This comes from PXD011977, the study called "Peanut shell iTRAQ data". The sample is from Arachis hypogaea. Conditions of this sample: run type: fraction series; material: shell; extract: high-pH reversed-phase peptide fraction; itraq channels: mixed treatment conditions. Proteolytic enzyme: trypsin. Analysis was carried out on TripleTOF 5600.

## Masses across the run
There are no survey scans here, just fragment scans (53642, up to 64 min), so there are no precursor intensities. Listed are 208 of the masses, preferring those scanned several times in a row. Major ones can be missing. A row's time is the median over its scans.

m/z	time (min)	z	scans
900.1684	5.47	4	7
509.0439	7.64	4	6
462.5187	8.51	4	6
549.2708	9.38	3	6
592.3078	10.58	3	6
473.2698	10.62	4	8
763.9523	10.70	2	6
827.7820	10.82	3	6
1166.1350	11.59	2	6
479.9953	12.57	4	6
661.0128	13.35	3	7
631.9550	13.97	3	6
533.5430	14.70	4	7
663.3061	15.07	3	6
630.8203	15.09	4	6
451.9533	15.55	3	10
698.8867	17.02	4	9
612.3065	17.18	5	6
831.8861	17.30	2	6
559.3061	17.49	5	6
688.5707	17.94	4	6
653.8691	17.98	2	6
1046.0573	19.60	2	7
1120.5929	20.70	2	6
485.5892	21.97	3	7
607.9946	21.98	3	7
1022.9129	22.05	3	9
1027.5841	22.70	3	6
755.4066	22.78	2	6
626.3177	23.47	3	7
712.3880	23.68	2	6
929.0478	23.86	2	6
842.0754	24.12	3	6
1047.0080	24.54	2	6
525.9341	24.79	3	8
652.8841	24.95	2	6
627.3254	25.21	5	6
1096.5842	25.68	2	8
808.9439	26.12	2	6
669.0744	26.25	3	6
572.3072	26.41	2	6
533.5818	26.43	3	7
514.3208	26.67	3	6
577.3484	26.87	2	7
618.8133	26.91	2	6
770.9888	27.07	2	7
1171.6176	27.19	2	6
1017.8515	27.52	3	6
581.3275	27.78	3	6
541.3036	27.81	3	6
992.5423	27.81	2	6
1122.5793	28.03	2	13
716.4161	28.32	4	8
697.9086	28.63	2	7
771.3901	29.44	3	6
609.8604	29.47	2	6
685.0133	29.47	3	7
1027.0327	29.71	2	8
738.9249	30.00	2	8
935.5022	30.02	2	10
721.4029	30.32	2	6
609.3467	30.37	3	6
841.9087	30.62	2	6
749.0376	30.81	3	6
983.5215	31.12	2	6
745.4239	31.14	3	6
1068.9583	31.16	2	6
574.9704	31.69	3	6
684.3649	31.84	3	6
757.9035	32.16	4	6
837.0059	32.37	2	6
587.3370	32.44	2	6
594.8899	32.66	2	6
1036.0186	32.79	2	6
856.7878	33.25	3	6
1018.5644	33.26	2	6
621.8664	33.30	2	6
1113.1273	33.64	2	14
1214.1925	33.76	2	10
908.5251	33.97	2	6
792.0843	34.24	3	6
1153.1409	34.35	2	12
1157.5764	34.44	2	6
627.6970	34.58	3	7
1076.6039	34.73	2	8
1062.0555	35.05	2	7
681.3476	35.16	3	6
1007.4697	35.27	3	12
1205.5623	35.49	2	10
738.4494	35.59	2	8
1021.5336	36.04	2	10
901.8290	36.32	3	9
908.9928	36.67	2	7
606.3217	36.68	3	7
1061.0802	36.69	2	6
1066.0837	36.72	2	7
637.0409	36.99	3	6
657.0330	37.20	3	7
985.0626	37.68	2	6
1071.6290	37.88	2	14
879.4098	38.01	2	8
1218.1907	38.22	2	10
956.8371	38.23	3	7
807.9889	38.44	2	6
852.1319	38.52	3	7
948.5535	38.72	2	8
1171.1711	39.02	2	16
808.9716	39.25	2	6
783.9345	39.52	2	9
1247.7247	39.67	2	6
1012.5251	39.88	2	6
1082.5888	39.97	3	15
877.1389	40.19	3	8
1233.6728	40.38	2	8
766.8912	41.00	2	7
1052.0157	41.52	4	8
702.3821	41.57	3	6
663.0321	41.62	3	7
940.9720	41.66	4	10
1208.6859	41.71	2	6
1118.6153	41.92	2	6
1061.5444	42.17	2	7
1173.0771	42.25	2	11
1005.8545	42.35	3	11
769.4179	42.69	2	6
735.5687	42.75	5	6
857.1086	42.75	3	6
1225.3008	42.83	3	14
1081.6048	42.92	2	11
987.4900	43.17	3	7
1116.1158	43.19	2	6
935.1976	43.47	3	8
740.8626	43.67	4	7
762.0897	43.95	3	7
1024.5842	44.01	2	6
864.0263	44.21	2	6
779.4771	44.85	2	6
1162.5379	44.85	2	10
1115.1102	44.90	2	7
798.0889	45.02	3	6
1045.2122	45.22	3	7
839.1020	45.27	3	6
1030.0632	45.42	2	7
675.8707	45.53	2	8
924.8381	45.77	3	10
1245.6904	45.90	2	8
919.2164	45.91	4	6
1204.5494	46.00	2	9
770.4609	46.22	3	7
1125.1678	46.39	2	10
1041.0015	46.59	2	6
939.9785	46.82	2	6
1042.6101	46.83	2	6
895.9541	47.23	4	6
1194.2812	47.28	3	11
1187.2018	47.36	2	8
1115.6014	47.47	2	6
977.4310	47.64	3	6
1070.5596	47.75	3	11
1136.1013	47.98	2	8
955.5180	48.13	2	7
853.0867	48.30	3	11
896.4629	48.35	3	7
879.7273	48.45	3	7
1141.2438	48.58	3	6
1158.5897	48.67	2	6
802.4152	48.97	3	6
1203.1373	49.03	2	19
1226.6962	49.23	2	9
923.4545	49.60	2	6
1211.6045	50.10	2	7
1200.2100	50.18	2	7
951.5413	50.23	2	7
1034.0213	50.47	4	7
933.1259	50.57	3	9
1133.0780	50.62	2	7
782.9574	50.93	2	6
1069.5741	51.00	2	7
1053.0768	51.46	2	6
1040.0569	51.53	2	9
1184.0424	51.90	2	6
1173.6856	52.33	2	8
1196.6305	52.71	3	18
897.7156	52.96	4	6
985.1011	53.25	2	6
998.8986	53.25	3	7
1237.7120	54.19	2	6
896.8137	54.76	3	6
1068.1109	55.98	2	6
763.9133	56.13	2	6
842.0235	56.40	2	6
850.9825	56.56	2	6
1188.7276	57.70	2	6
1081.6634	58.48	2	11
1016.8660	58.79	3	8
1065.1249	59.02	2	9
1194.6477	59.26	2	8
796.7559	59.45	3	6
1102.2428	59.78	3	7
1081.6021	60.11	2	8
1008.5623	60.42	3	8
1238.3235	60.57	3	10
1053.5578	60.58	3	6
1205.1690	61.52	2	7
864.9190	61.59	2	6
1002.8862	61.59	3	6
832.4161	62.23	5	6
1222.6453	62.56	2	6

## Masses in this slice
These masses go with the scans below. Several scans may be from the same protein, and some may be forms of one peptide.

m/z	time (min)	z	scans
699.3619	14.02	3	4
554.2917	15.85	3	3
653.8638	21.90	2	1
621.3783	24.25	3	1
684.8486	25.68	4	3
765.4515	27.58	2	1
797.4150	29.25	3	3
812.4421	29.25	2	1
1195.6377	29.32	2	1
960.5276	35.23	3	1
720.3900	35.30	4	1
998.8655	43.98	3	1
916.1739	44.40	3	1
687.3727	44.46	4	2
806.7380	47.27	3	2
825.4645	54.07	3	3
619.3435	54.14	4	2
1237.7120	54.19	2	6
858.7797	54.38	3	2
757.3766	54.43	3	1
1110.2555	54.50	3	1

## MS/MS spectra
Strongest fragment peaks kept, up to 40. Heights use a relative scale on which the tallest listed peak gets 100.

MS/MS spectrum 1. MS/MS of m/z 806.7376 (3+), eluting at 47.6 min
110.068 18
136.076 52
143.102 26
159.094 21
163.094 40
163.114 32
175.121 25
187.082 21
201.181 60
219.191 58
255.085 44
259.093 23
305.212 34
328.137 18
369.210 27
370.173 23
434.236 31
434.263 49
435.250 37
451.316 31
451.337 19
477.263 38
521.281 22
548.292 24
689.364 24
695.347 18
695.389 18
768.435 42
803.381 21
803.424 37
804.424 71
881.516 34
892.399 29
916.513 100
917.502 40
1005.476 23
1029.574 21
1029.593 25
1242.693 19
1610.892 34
Peak assignments: 175.12 -> y(1) | 892.40 -> y(8) | 1005.48 -> y(9) | 477.26 -> b(2) | 548.29 -> b(3) | 305.21 -> tag ion
Leading candidate: (+304.21)-GDAFQSFGVSLLSSN(+0.98)DDVVR
Probability: 0.40
From: Pyrroline-5-carboxylate reductase (Ahy_A06g026881, A0A445CM34), if the peptide is right

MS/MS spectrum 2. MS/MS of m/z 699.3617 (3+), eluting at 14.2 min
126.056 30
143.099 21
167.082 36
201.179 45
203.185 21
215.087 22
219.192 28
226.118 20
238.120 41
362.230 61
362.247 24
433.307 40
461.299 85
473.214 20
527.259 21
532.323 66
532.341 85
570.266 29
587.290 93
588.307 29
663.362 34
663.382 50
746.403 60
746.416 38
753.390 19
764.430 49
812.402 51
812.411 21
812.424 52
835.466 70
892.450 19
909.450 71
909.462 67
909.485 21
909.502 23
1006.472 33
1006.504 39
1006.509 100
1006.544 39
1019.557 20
Peak assignments: 587.29 -> y(5) | 812.41 -> y(7) | 909.46 -> y(8) | 1006.51 -> y(9) | 362.23 -> b(1) | 461.30 -> b(2) | 532.34 -> b(3) | 663.38 -> b(4) | 764.43 -> b(5) | 835.47 -> b(6) | 1019.56 -> b(8) | 473.21 -> y(4)-NH3 | 570.27 -> y(5)-NH3 | 746.42 -> b(5)-H2O | 433.31 -> a(2) | 226.12 -> internal PQ
Leading candidate: (+304.21)-GVAMTAPSAPPPQPPMSR
Probability: 0.99
From: Protein PLANT CADMIUM RESISTANCE (Ahy_B03g062482, A0A444ZUF3)

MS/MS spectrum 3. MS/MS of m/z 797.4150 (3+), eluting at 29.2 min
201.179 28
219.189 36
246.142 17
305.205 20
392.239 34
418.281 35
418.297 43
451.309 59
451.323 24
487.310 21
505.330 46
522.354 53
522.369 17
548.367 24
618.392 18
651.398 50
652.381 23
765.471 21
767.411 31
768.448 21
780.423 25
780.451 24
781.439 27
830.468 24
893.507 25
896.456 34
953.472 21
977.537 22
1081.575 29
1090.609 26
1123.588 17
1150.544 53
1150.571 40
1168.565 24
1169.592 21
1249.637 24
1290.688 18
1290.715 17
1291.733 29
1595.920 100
Peak assignments: 451.32 -> y(1) | 522.35 -> y(2) | 651.40 -> y(3) | 780.45 -> y(4) | 893.51 -> y(5) | 418.30 -> b(1) | 505.33 -> b(2) | 767.41 -> b(4) | 896.46 -> b(5) | 953.47 -> b(6) | 1168.57 -> b(8) | 977.54 -> y(6)-NH3 | 487.31 -> b(2)-H2O | 1150.57 -> b(8)-H2O | 1249.64 -> b(9)-H2O
Leading candidate: (+304.21)-ISFDEGQSVETLEEAK(+304.21)
Probability: 0.99
From: CREG-like beta-barrel domain-containing protein (Ahy_A09g046739, A0A445BQS4)

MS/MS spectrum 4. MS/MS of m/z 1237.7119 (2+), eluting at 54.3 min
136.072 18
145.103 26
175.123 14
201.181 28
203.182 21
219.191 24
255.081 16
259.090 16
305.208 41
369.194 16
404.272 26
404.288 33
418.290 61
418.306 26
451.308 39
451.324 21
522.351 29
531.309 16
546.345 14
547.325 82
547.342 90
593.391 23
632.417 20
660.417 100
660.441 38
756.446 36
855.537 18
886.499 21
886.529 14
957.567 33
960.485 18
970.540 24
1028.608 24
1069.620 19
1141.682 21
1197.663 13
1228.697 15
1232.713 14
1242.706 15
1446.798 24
Peak assignments: 451.32 -> y(1) | 522.35 -> y(2) | 593.39 -> y(3) | 756.45 -> y(4) | 855.54 -> y(5) | 970.54 -> y(6) | 1069.62 -> y(7) | 1446.80 -> y(10) | 418.29 -> b(1) | 547.34 -> b(2) | 660.42 -> b(3) | 886.53 -> b(5) | 957.57 -> b(6) | 1028.61 -> b(7) | 1141.68 -> b(8) | 1242.71 -> b(9) | 632.42 -> a(3) | 1228.70 -> p-H2O++
Leading candidate: (+304.21)-IELPEAAITYVDVYAAK(+304.21)
Probability: 0.99
From: GDSL esterase/lipase (Ahy_A10g050466, A0A445B9I7)

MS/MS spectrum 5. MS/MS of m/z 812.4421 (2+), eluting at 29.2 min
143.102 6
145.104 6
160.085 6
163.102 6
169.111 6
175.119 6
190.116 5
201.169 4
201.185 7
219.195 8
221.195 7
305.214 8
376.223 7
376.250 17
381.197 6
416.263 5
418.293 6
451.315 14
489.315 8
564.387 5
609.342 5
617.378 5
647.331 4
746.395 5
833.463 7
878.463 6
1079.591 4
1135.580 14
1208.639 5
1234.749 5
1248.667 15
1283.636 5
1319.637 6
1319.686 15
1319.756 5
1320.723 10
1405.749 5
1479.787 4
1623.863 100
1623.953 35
Peak assignments: 175.12 -> y(1) | 416.26 -> y(3) | 878.46 -> y(7) | 1135.58 -> y(9) | 1248.67 -> y(10) | 376.25 -> b(1) | 833.46 -> b(5) | 1079.59 -> b(7) | 1208.64 -> b(8) | 1319.69 -> b(9)-NH3 | 305.21 -> tag ion
Leading candidate: (+304.21)-AIQESVFEQLR
Probability: 0.99
From: Transcriptional corepressor SEUSS (Ahy_A08g038130, A0A445BSY5)

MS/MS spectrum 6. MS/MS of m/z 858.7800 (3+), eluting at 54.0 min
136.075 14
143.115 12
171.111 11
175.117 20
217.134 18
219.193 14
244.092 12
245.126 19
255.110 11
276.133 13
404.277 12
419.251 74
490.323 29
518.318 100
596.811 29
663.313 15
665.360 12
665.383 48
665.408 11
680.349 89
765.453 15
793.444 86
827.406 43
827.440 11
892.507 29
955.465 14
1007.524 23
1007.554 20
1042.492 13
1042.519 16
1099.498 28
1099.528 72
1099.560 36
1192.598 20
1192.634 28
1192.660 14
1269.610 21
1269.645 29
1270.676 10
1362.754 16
Peak assignments: 175.12 -> y(1) | 680.35 -> y(5) | 827.41 -> y(6) | 955.47 -> y(7) | 1042.52 -> y(8) | 1099.53 -> y(9) | 1269.65 -> y(11) | 419.25 -> b(1) | 518.32 -> b(2) | 665.38 -> b(3) | 793.44 -> b(4) | 892.51 -> b(5) | 1007.55 -> b(6) | 1192.63 -> b(8) | 1362.75 -> b(10) | 663.31 -> y(5)-NH3 | 490.32 -> a(2) | 765.45 -> a(4) | 171.11 -> internal GL | 244.09 -> internal DQ | 245.13 -> internal FP | 276.13 -> internal FQ
Leading candidate: (+304.21)-NVFQVDQGLGIGSQFPFFNR
Probability: 0.99
From: Uncharacterized protein (Ahy_B08g094224, A0A444Y8H9)

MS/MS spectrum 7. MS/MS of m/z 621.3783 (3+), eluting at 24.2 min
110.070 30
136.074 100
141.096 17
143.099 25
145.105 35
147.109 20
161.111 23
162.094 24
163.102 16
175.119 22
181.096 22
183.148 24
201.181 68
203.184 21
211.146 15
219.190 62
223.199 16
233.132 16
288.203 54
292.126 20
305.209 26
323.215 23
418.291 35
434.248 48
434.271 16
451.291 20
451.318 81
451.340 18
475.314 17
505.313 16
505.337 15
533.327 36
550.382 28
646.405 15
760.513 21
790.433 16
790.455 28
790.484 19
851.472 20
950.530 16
Peak assignments: 451.32 -> y(1) | 550.38 -> y(2) | 760.51 -> y(4) | 434.25 -> b(1) | 533.33 -> b(2) | 646.41 -> b(3) | 790.46 -> b(5) | 505.34 -> a(2) | 305.21 -> tag ion
Leading candidate: (+304.21)-EVISGLQAPIVK(+304.21)
Probability: 0.99
From: Uncharacterized protein (Ahy_B01g055043, A0A445AUZ9)

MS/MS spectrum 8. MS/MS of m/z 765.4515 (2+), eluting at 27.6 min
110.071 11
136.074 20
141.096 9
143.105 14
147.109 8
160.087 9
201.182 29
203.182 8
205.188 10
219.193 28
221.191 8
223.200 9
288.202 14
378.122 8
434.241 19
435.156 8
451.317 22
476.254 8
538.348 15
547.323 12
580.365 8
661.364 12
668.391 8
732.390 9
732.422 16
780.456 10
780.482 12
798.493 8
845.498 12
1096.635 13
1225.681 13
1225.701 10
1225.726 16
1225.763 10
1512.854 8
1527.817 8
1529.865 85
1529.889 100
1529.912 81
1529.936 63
Peak assignments: 451.32 -> y(1) | 538.35 -> y(2) | 798.49 -> y(4) | 732.42 -> b(4) | 845.50 -> b(5) | 668.39 -> y(3)-NH3 | 780.48 -> y(4)-H2O | 1529.91 -> p
Leading candidate: (+304.21)-EALNLFSK(+304.21)
Probability: 0.70

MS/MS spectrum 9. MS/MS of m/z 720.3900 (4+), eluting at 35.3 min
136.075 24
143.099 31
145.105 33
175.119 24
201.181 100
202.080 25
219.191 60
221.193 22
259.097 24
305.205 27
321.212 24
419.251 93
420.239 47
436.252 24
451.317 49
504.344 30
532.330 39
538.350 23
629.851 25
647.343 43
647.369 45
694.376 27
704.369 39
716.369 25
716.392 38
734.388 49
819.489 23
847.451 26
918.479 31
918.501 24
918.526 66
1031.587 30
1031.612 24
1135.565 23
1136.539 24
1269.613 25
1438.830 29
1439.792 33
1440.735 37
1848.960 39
Peak assignments: 451.32 -> y(1) | 629.85 -> y(8)++ | 420.24 -> y(8)+++ | 694.38 -> y(9)++ | 1848.96 -> y(13) | 419.25 -> b(1) | 532.33 -> b(2) | 716.39 -> b(4)-NH3 | 504.34 -> a(2) | 1439.79 -> p++
Leading candidate: (+304.21)-NINSLALFSNIEVNPRPDEK(+304.21)
Probability: 0.90
From: Uncharacterized protein (Ahy_B08g094224, A0A444Y8H9)

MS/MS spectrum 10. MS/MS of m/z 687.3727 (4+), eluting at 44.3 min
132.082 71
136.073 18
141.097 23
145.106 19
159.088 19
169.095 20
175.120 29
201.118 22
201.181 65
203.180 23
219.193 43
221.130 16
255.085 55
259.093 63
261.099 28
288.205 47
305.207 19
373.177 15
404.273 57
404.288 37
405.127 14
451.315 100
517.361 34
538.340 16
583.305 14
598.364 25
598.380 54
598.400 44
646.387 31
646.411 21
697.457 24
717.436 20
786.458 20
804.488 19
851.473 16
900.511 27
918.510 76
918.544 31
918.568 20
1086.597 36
Peak assignments: 451.32 -> y(1) | 598.38 -> y(2) | 697.46 -> y(3) | 404.29 -> b(1) | 517.36 -> b(2) | 646.41 -> b(3) | 717.44 -> b(4) | 804.49 -> b(5) | 918.51 -> b(6) | 1086.60 -> b(8) | 786.46 -> b(5)-H2O | 900.51 -> b(6)-H2O
Leading candidate: (+304.21)-VIEASNPALVTFSSDDVVFK(+304.21)
Probability: 0.99
From: Nardilysin-like (Ahy_A01g004270, A0A445EVC8)

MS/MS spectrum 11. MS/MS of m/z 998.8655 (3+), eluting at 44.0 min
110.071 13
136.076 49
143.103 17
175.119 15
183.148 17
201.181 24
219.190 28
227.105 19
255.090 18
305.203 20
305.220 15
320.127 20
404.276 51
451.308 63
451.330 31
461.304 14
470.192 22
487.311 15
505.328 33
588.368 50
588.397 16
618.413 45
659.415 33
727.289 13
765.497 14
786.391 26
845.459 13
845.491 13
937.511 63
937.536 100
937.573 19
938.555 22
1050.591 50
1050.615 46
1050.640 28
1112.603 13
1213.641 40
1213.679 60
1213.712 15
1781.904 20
Peak assignments: 588.37 -> y(2) | 659.42 -> y(3) | 845.49 -> y(4) | 786.39 -> y(10)++ | 1781.90 -> y(12) | 404.28 -> b(1) | 505.33 -> b(2) | 618.41 -> b(3) | 937.54 -> b(6) | 1050.62 -> b(7) | 1213.68 -> b(8) | 1213.64 -> y(7)-NH3 | 487.31 -> b(2)-H2O | 227.11 -> internal PE | 727.29 -> internal PEDQQE | 110.07 -> immonium H | 136.08 -> immonium Y
Leading candidate: (+304.21)-VTIFGDIYPLPEDQQEWAHK(+304.21)
Probability: 0.99
From: CREG-like beta-barrel domain-containing protein (Ahy_A09g046739, A0A445BQS4)

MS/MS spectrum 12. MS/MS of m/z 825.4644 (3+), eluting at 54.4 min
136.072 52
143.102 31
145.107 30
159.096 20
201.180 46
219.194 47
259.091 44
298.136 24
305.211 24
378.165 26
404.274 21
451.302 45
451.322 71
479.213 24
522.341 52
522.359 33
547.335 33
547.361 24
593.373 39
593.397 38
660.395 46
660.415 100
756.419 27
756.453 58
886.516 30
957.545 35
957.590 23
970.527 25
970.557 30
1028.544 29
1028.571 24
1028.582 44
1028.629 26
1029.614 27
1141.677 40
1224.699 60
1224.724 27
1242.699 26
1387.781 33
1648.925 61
The same neutral mass as scan 4, at another charge and at about the same time. Recurring here: scan 4's b(3), b(5), b(8), y(1), y(2), y(3), y(4) and y(6).
Peak assignments: 451.32 -> y(1) | 522.36 -> y(2) | 593.40 -> y(3) | 756.45 -> y(4) | 970.56 -> y(6) | 547.34 -> b(2) | 660.42 -> b(3) | 886.52 -> b(5) | 957.55 -> b(6) | 1028.58 -> b(7) | 1141.68 -> b(8) | 1224.72 -> b(9)-H2O | 1387.78 -> b(10)-H2O | 298.14 -> internal PEA | 378.17 -> internal YVD | 479.21 -> internal TYVD | 305.21 -> tag ion
Leading candidate: (+304.21)-IELPEAAITYVDVYAAK(+304.21)
Probability: 0.99
From: GDSL esterase/lipase (Ahy_A10g050466, A0A445B9I7)

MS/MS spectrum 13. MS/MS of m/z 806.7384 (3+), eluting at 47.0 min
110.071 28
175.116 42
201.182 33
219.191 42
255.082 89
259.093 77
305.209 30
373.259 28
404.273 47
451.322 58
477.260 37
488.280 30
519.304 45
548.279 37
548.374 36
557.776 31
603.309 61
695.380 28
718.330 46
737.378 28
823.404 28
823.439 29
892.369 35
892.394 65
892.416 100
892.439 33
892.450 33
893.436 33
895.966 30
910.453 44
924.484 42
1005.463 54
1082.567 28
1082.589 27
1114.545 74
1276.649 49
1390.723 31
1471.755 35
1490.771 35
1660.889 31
Peak assignments: 175.12 -> y(1) | 373.26 -> y(3) | 488.28 -> y(4) | 603.31 -> y(5) | 718.33 -> y(6) | 892.39 -> y(8) | 477.26 -> b(2) | 695.38 -> b(4) | 823.44 -> b(5) | 910.45 -> b(6) | 1114.55 -> b(8) | 1490.77 -> y(14)-H2O | 892.45 -> b(6)-H2O | 893.44 -> b(6)-NH3
Leading candidate: (+304.21)-GDAFQSFGVSLLSSN(+0.98)DDVVR
Probability: 0.98
From: Pyrroline-5-carboxylate reductase (Ahy_A06g026881, A0A445CM34)

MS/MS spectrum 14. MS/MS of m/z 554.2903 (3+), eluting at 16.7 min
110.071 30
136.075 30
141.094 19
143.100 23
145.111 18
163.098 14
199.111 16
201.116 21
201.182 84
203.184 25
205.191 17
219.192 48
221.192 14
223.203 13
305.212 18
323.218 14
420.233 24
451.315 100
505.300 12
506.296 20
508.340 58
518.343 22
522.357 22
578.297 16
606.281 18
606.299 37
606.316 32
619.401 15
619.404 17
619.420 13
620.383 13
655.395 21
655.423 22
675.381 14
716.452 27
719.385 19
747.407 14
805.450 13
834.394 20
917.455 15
Peak assignments: 451.32 -> y(1) | 508.34 -> y(2) | 655.40 -> y(3) | 420.23 -> b(1) | 606.30 -> b(3) | 719.39 -> b(4) | 834.39 -> b(5) | 917.46 -> b(6)-H2O | 578.30 -> a(3) | 305.21 -> tag ion
Leading candidate: (+304.21)-DGEIDTAFGK(+304.21)
Probability: 0.99
From: B30.2/SPRY domain-containing protein (Ahy_A03g015836, A0A445E1L0)

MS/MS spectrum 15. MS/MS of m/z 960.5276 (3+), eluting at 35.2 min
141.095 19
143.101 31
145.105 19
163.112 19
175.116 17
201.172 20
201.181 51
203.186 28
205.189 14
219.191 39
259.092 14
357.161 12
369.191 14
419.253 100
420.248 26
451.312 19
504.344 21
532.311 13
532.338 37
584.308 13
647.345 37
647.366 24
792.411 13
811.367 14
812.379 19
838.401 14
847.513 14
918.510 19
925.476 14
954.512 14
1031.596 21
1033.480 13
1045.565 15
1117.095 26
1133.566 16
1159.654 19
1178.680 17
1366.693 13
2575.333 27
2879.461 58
Against scan 9, this peptide measures about 1.03 Da heavier. Recurring here: scan 9's b(1), b(2) and y(1).
Peak assignments: 451.31 -> y(1) | 1159.65 -> y(7) | 1117.10 -> y(17)++ | 419.25 -> b(1) | 532.34 -> b(2) | 647.37 -> b(3) | 918.51 -> b(6) | 1031.60 -> b(7) | 1178.68 -> b(8) | 504.34 -> a(2) | 954.51 -> p-H2O+++
Leading candidate: (+304.21)-NIN(+0.98)SLALFSNIEVNPRPDEK(+304.21)
Probability: 0.70
From: Uncharacterized protein (Ahy_B08g094224, A0A444Y8H9), if the peptide is right

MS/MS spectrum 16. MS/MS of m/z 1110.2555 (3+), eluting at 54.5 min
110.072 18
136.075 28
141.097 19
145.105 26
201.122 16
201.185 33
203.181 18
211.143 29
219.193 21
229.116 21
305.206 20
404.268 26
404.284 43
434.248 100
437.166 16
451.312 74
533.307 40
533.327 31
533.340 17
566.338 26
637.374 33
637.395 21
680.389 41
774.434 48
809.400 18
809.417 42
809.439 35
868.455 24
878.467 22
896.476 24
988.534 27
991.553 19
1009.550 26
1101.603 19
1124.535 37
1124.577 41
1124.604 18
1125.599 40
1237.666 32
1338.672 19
Peak assignments: 451.31 -> y(1) | 566.34 -> y(2) | 637.37 -> y(3) | 774.43 -> y(4) | 988.53 -> y(6) | 1101.60 -> y(7) | 434.25 -> b(1) | 533.33 -> b(2) | 680.39 -> b(3) | 809.44 -> b(4) | 896.48 -> b(5) | 1009.55 -> b(6) | 1124.58 -> b(7) | 1237.67 -> b(8) | 878.47 -> b(5)-H2O | 991.55 -> b(6)-H2O | 201.12 -> internal SL | 229.12 -> internal LD | 437.17 -> internal TGYD | 110.07 -> immonium H | 136.08 -> immonium Y
Leading candidate: (+304.21)-EVFESLDLTGYDLNVDLLDVHADK(+304.21)
Probability: 0.99
From: AMP deaminase (Ahy_A02g006686, A0A445EAL7)

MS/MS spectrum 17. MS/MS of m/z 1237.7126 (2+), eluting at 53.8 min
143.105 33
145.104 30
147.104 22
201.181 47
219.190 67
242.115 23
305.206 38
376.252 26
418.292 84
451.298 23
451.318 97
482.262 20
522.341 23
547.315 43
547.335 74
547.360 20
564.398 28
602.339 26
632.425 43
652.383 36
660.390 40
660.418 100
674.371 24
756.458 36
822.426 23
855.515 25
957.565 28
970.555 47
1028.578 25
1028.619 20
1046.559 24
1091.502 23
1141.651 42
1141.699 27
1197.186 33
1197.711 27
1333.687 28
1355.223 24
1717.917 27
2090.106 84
Same precursor as scan 4 and at about the same time. Recurring here: that scan's b(2), b(3), b(6), b(8), y(1), y(2), y(4) and y(6).
Peak assignments: 451.32 -> y(1) | 522.34 -> y(2) | 756.46 -> y(4) | 855.52 -> y(5) | 970.56 -> y(6) | 1717.92 -> y(13) | 418.29 -> b(1) | 547.34 -> b(2) | 660.42 -> b(3) | 957.57 -> b(6) | 1028.58 -> b(7) | 1141.70 -> b(8) | 632.43 -> a(3)
Leading candidate: (+304.21)-IELPEAAITYVDVYAAK(+304.21)
Probability: 0.99
From: GDSL esterase/lipase (Ahy_A10g050466, A0A445B9I7)

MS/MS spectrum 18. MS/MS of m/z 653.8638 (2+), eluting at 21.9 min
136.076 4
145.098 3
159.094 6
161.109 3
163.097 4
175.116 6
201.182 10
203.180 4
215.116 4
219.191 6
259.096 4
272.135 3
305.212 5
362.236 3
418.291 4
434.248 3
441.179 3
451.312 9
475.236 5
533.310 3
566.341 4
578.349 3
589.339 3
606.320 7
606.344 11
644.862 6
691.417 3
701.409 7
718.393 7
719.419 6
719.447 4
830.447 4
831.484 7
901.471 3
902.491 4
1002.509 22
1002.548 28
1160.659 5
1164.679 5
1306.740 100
Peak assignments: 175.12 -> y(1) | 475.24 -> y(4) | 701.41 -> y(6) | 830.45 -> y(7) | 901.47 -> y(8) | 606.34 -> b(3) | 719.42 -> b(4) | 215.12 -> y(2)-NH3 | 272.14 -> y(3)-NH3 | 578.35 -> a(3) | 644.86 -> p-H2O++ | 1306.74 -> p | 159.09 -> immonium W | 305.21 -> tag ion
Leading candidate: (+304.21)-TAEIIWGGR
Probability: 0.99
From: 2-carboxy-D-arabinitol-1-phosphatase (Ahy_A03g016999, A0A445E4X6)

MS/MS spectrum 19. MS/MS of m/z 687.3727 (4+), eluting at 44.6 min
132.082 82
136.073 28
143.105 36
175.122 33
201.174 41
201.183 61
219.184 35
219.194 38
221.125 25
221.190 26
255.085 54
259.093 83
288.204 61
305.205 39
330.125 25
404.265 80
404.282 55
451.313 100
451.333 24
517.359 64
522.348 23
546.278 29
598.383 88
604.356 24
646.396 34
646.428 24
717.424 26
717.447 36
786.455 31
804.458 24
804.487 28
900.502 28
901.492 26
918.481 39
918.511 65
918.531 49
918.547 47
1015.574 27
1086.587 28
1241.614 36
Same precursor as scan 10 and at about the same time. Shared peaks include that scan's b(2), b(3), b(4), b(5), b(6), b(8), y(1) and y(2).
Peak assignments: 451.31 -> y(1) | 598.38 -> y(2) | 404.28 -> b(1) | 517.36 -> b(2) | 646.40 -> b(3) | 717.45 -> b(4) | 804.49 -> b(5) | 918.51 -> b(6) | 1015.57 -> b(7) | 1086.59 -> b(8) | 786.46 -> b(5)-H2O | 900.50 -> b(6)-H2O | 901.49 -> b(6)-NH3 | 330.13 -> internal DDV
Leading candidate: (+304.21)-VIEASNPALVTFSSDDVVFK(+304.21)
Probability: 0.90
From: Nardilysin-like (Ahy_A01g004270, A0A445EVC8)

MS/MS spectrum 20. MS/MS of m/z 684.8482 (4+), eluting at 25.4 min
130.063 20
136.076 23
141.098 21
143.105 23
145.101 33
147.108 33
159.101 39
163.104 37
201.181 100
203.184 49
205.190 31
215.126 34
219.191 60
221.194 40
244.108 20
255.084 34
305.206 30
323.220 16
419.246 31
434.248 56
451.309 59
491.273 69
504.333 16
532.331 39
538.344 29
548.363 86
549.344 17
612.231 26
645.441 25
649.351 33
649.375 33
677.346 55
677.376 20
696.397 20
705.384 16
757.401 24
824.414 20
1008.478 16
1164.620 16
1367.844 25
Peak assignments: 451.31 -> y(1) | 548.36 -> y(2) | 1008.48 -> y(6) | 434.25 -> b(1) | 491.27 -> b(2) | 677.35 -> b(3) | 824.41 -> b(4) | 649.35 -> a(3) | 305.21 -> tag ion
Leading candidate: (+304.21)-EGWFETEIK(+304.21)DDDDPK(+304.21)
Probability: 0.99
From: MPN domain-containing protein (Ahy_B06g080449, A0A444YHY9)

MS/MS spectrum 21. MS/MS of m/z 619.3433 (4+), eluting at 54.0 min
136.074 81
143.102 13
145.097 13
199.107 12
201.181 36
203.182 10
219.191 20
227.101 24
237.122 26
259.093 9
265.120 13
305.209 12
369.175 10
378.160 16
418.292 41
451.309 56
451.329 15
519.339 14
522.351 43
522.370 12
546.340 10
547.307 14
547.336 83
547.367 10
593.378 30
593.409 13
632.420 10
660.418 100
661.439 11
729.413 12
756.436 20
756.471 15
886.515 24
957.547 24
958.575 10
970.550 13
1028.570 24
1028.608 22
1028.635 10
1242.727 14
Same neutral mass as scan 12, at another charge and at about the same time. Shared peaks include scan 12's b(2), b(3), b(5), b(6), y(2), y(4) and y(6).
Peak assignments: 451.31 -> y(1) | 522.35 -> y(2) | 593.38 -> y(3) | 756.44 -> y(4) | 970.55 -> y(6) | 418.29 -> b(1) | 547.34 -> b(2) | 660.42 -> b(3) | 886.52 -> b(5) | 957.55 -> b(6) | 1028.61 -> b(7) | 1242.73 -> b(9) | 519.34 -> a(2) | 632.42 -> a(3) | 199.11 -> internal PE-CO | 227.10 -> internal PE | 369.18 -> internal PEAA | 378.16 -> internal YVD | 136.07 -> immonium Y | 305.21 -> tag ion
Leading candidate: (+304.21)-IELPEAAITYVDVYAAK(+304.21)
Probability: 0.99
From: GDSL esterase/lipase (Ahy_A10g050466, A0A445B9I7)

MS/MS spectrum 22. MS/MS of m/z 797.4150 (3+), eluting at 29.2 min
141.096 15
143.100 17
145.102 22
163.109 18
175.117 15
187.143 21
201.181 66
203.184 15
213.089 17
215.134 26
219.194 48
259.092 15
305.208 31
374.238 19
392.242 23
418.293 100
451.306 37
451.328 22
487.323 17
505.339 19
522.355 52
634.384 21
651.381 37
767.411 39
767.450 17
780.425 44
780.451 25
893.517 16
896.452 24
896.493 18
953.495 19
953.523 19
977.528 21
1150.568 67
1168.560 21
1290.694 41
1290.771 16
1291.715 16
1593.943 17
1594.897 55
The same precursor as scan 3 and at about the same time. Recurring here: scan 3's b(1), b(4), b(5), b(8), y(2), y(4) and y(5).
Peak assignments: 451.31 -> y(1) | 522.36 -> y(2) | 651.38 -> y(3) | 780.45 -> y(4) | 893.52 -> y(5) | 418.29 -> b(1) | 767.41 -> b(4) | 896.45 -> b(5) | 953.50 -> b(6) | 1168.56 -> b(8) | 977.53 -> y(6)-NH3 | 1291.72 -> y(9)-H2O | 487.32 -> b(2)-H2O | 634.38 -> b(3)-H2O | 1150.57 -> b(8)-H2O | 305.21 -> tag ion
Leading candidate: (+304.21)-ISFDEGQSVETLEEAK(+304.21)
Probability: 0.99
From: CREG-like beta-barrel domain-containing protein (Ahy_A09g046739, A0A445BQS4)

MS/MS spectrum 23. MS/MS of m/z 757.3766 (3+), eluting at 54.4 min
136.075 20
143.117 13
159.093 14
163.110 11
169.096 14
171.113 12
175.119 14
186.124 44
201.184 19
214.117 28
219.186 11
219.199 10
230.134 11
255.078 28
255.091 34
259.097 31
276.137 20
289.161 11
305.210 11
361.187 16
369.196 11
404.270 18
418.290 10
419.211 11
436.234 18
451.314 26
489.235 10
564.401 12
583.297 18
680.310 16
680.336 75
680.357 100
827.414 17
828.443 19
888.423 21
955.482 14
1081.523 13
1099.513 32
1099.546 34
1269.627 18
Compared with scan 6, the neutral mass is about 304.21 Da lighter. Shared peaks include that scan's y(1), y(5), y(6), y(7), y(9) and y(11). Moved by the same mass: that scan's b(8) to 888.42.
Peak assignments: 175.12 -> y(1) | 289.16 -> y(2) | 436.23 -> y(3) | 583.30 -> y(4) | 680.36 -> y(5) | 827.41 -> y(6) | 955.48 -> y(7) | 1099.55 -> y(9) | 1269.63 -> y(11) | 214.12 -> b(2) | 361.19 -> b(3) | 888.42 -> b(8) | 419.21 -> y(3)-NH3 | 1081.52 -> y(9)-H2O | 186.12 -> a(2) | 143.12 -> internal GL-CO | 171.11 -> internal GL | 276.14 -> internal FQ
Leading candidate: NVFQVDQGLGIGSQFPFFNR
Probability: 0.99
From: Uncharacterized protein (Ahy_B08g094224, A0A444Y8H9)

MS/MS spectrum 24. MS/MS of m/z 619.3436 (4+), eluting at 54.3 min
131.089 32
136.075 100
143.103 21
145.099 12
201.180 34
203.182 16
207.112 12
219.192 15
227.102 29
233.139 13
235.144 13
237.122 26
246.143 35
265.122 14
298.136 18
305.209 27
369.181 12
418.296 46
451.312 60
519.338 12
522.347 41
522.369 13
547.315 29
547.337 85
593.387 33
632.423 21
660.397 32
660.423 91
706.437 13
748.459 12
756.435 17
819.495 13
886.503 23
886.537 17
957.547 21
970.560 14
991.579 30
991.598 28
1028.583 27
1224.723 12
Same precursor as scan 21 and at about the same time. Shared peaks include scan 21's b(3), b(5), b(6), y(1), y(2), y(3), y(4) and y(6).
Peak assignments: 451.31 -> y(1) | 522.35 -> y(2) | 593.39 -> y(3) | 756.44 -> y(4) | 970.56 -> y(6) | 418.30 -> b(1) | 547.34 -> b(2) | 660.42 -> b(3) | 886.50 -> b(5) | 957.55 -> b(6) | 1028.58 -> b(7) | 1224.72 -> b(9)-H2O | 519.34 -> a(2) | 632.42 -> a(3) | 227.10 -> internal PE | 298.14 -> internal PEA | 136.08 -> immonium Y | 305.21 -> tag ion
Leading candidate: (+304.21)-IELPEAAITYVDVYAAK(+304.21)
Probability: 0.99
From: GDSL esterase/lipase (Ahy_A10g050466, A0A445B9I7)

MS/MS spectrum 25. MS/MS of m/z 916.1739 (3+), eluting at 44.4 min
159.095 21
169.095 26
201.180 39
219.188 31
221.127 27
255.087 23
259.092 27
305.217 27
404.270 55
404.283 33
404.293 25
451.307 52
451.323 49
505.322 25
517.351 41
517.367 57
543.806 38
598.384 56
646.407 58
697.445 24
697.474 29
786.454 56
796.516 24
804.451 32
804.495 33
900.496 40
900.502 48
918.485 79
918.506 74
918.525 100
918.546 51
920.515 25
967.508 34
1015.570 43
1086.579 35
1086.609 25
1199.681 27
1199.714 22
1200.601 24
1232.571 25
Same neutral mass as scan 10, in a different charge state and at about the same time. Shared peaks include scan 10's b(1), b(2), b(3), b(6), b(8), y(1), y(2) and y(3).
Peak assignments: 451.32 -> y(1) | 598.38 -> y(2) | 697.45 -> y(3) | 796.52 -> y(4) | 404.28 -> b(1) | 517.37 -> b(2) | 646.41 -> b(3) | 918.53 -> b(6) | 1015.57 -> b(7) | 1086.61 -> b(8) | 1199.68 -> b(9) | 786.45 -> b(5)-H2O | 900.50 -> b(6)-H2O
Leading candidate: (+304.21)-VIEASNPALVTFSSDDVVFK(+304.21)
Probability: 0.99
From: Nardilysin-like (Ahy_A01g004270, A0A445EVC8)

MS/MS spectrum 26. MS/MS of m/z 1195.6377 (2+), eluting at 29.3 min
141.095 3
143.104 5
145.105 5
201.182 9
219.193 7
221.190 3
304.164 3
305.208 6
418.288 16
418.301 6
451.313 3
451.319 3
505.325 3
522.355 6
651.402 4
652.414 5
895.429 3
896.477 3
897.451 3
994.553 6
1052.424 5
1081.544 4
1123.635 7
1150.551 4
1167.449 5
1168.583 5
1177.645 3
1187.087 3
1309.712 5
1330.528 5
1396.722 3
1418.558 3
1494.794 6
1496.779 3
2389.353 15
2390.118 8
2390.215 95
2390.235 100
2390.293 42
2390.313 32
The same neutral mass as scan 3, in a different charge state and at about the same time. The peaks in common include that scan's b(1), b(2), b(8), y(1), y(2) and y(3).
Peak assignments: 451.32 -> y(1) | 522.36 -> y(2) | 651.40 -> y(3) | 994.55 -> y(6) | 1123.64 -> y(7) | 1309.71 -> y(9) | 1494.79 -> y(11) | 418.30 -> b(1) | 505.33 -> b(2) | 896.48 -> b(5) | 1081.54 -> b(7) | 1168.58 -> b(8) | 1150.55 -> b(8)-H2O
Leading candidate: (+304.21)-ISFDEGQSVETLEEAK(+304.21)
Probability: 0.90
From: CREG-like beta-barrel domain-containing protein (Ahy_A09g046739, A0A445BQS4)

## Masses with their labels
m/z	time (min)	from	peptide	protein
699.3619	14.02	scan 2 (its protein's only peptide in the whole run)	(+304.21)-GVAMTAPSAPPPQPPMSR	Protein PLANT CADMIUM RESISTANCE (A0A444ZUF3) (rests on one peptide)
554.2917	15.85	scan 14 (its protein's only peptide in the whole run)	(+304.21)-DGEIDTAFGK(+304.21)	B30.2/SPRY domain-containing protein (A0A445E1L0) (rests on one peptide)
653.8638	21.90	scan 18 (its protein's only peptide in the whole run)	(+304.21)-TAEIIWGGR	2-carboxy-D-arabinitol-1-phosphatase (A0A445E4X6) (rests on one peptide)
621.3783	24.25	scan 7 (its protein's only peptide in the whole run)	(+304.21)-EVISGLQAPIVK(+304.21)	Uncharacterized protein (A0A445AUZ9) (rests on one peptide)
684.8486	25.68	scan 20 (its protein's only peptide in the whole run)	(+304.21)-EGWFETEIK(+304.21)DDDDPK(+304.21)	MPN domain-containing protein (A0A444YHY9) (rests on one peptide)
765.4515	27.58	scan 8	(+304.21)-EALNLFSK(+304.21) (uncertain)	-
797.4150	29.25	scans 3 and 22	(+304.21)-ISFDEGQSVETLEEAK(+304.21)	CREG-like beta-barrel domain-containing protein (A0A445BQS4)
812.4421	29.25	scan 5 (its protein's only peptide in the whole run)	(+304.21)-AIQESVFEQLR	Transcriptional corepressor SEUSS (A0A445BSY5) (rests on one peptide)
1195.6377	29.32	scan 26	(+304.21)-ISFDEGQSVETLEEAK(+304.21)	CREG-like beta-barrel domain-containing protein (A0A445BQS4)
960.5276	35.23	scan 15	(+304.21)-NIN(+0.98)SLALFSNIEVNPRPDEK(+304.21) (uncertain)	Uncharacterized protein (A0A444Y8H9), if the peptide is right
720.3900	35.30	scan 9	(+304.21)-NINSLALFSNIEVNPRPDEK(+304.21)	Uncharacterized protein (A0A444Y8H9)
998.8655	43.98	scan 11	(+304.21)-VTIFGDIYPLPEDQQEWAHK(+304.21)	CREG-like beta-barrel domain-containing protein (A0A445BQS4)
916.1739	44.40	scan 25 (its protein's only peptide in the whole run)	(+304.21)-VIEASNPALVTFSSDDVVFK(+304.21)	Nardilysin-like (A0A445EVC8) (rests on one peptide)
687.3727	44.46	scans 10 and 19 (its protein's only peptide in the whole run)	(+304.21)-VIEASNPALVTFSSDDVVFK(+304.21)	Nardilysin-like (A0A445EVC8) (rests on one peptide)
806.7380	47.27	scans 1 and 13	(+304.21)-GDAFQSFGVSLLSSN(+0.98)DDVVR	Pyrroline-5-carboxylate reductase (A0A445CM34)
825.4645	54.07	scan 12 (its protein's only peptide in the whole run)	(+304.21)-IELPEAAITYVDVYAAK(+304.21)	GDSL esterase/lipase (A0A445B9I7) (rests on one peptide)
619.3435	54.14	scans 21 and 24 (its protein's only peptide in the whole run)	(+304.21)-IELPEAAITYVDVYAAK(+304.21)	GDSL esterase/lipase (A0A445B9I7) (rests on one peptide)
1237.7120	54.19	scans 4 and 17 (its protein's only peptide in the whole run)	(+304.21)-IELPEAAITYVDVYAAK(+304.21)	GDSL esterase/lipase (A0A445B9I7) (rests on one peptide)
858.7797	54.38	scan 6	(+304.21)-NVFQVDQGLGIGSQFPFFNR	Uncharacterized protein (A0A444Y8H9)
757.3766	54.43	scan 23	NVFQVDQGLGIGSQFPFFNR	Uncharacterized protein (A0A444Y8H9)
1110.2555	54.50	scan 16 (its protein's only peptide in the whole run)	(+304.21)-EVFESLDLTGYDLNVDLLDVHADK(+304.21)	AMP deaminase (A0A445EAL7) (rests on one peptide)

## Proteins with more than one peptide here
- Scans 3, 11, 22 and 26: 2 peptides of CREG-like beta-barrel domain-containing protein (Ahy_A09g046739, A0A445BQS4). These scans cover residues 324-343 and 455-470 of its 487 residues.
- Scans 6, 9 and 23: 2 peptides of Uncharacterized protein (Ahy_B08g094224, A0A444Y8H9). These scans cover residues 839-858 and 1075-1094 of its 1308 residues. Scan 15 may belong here too.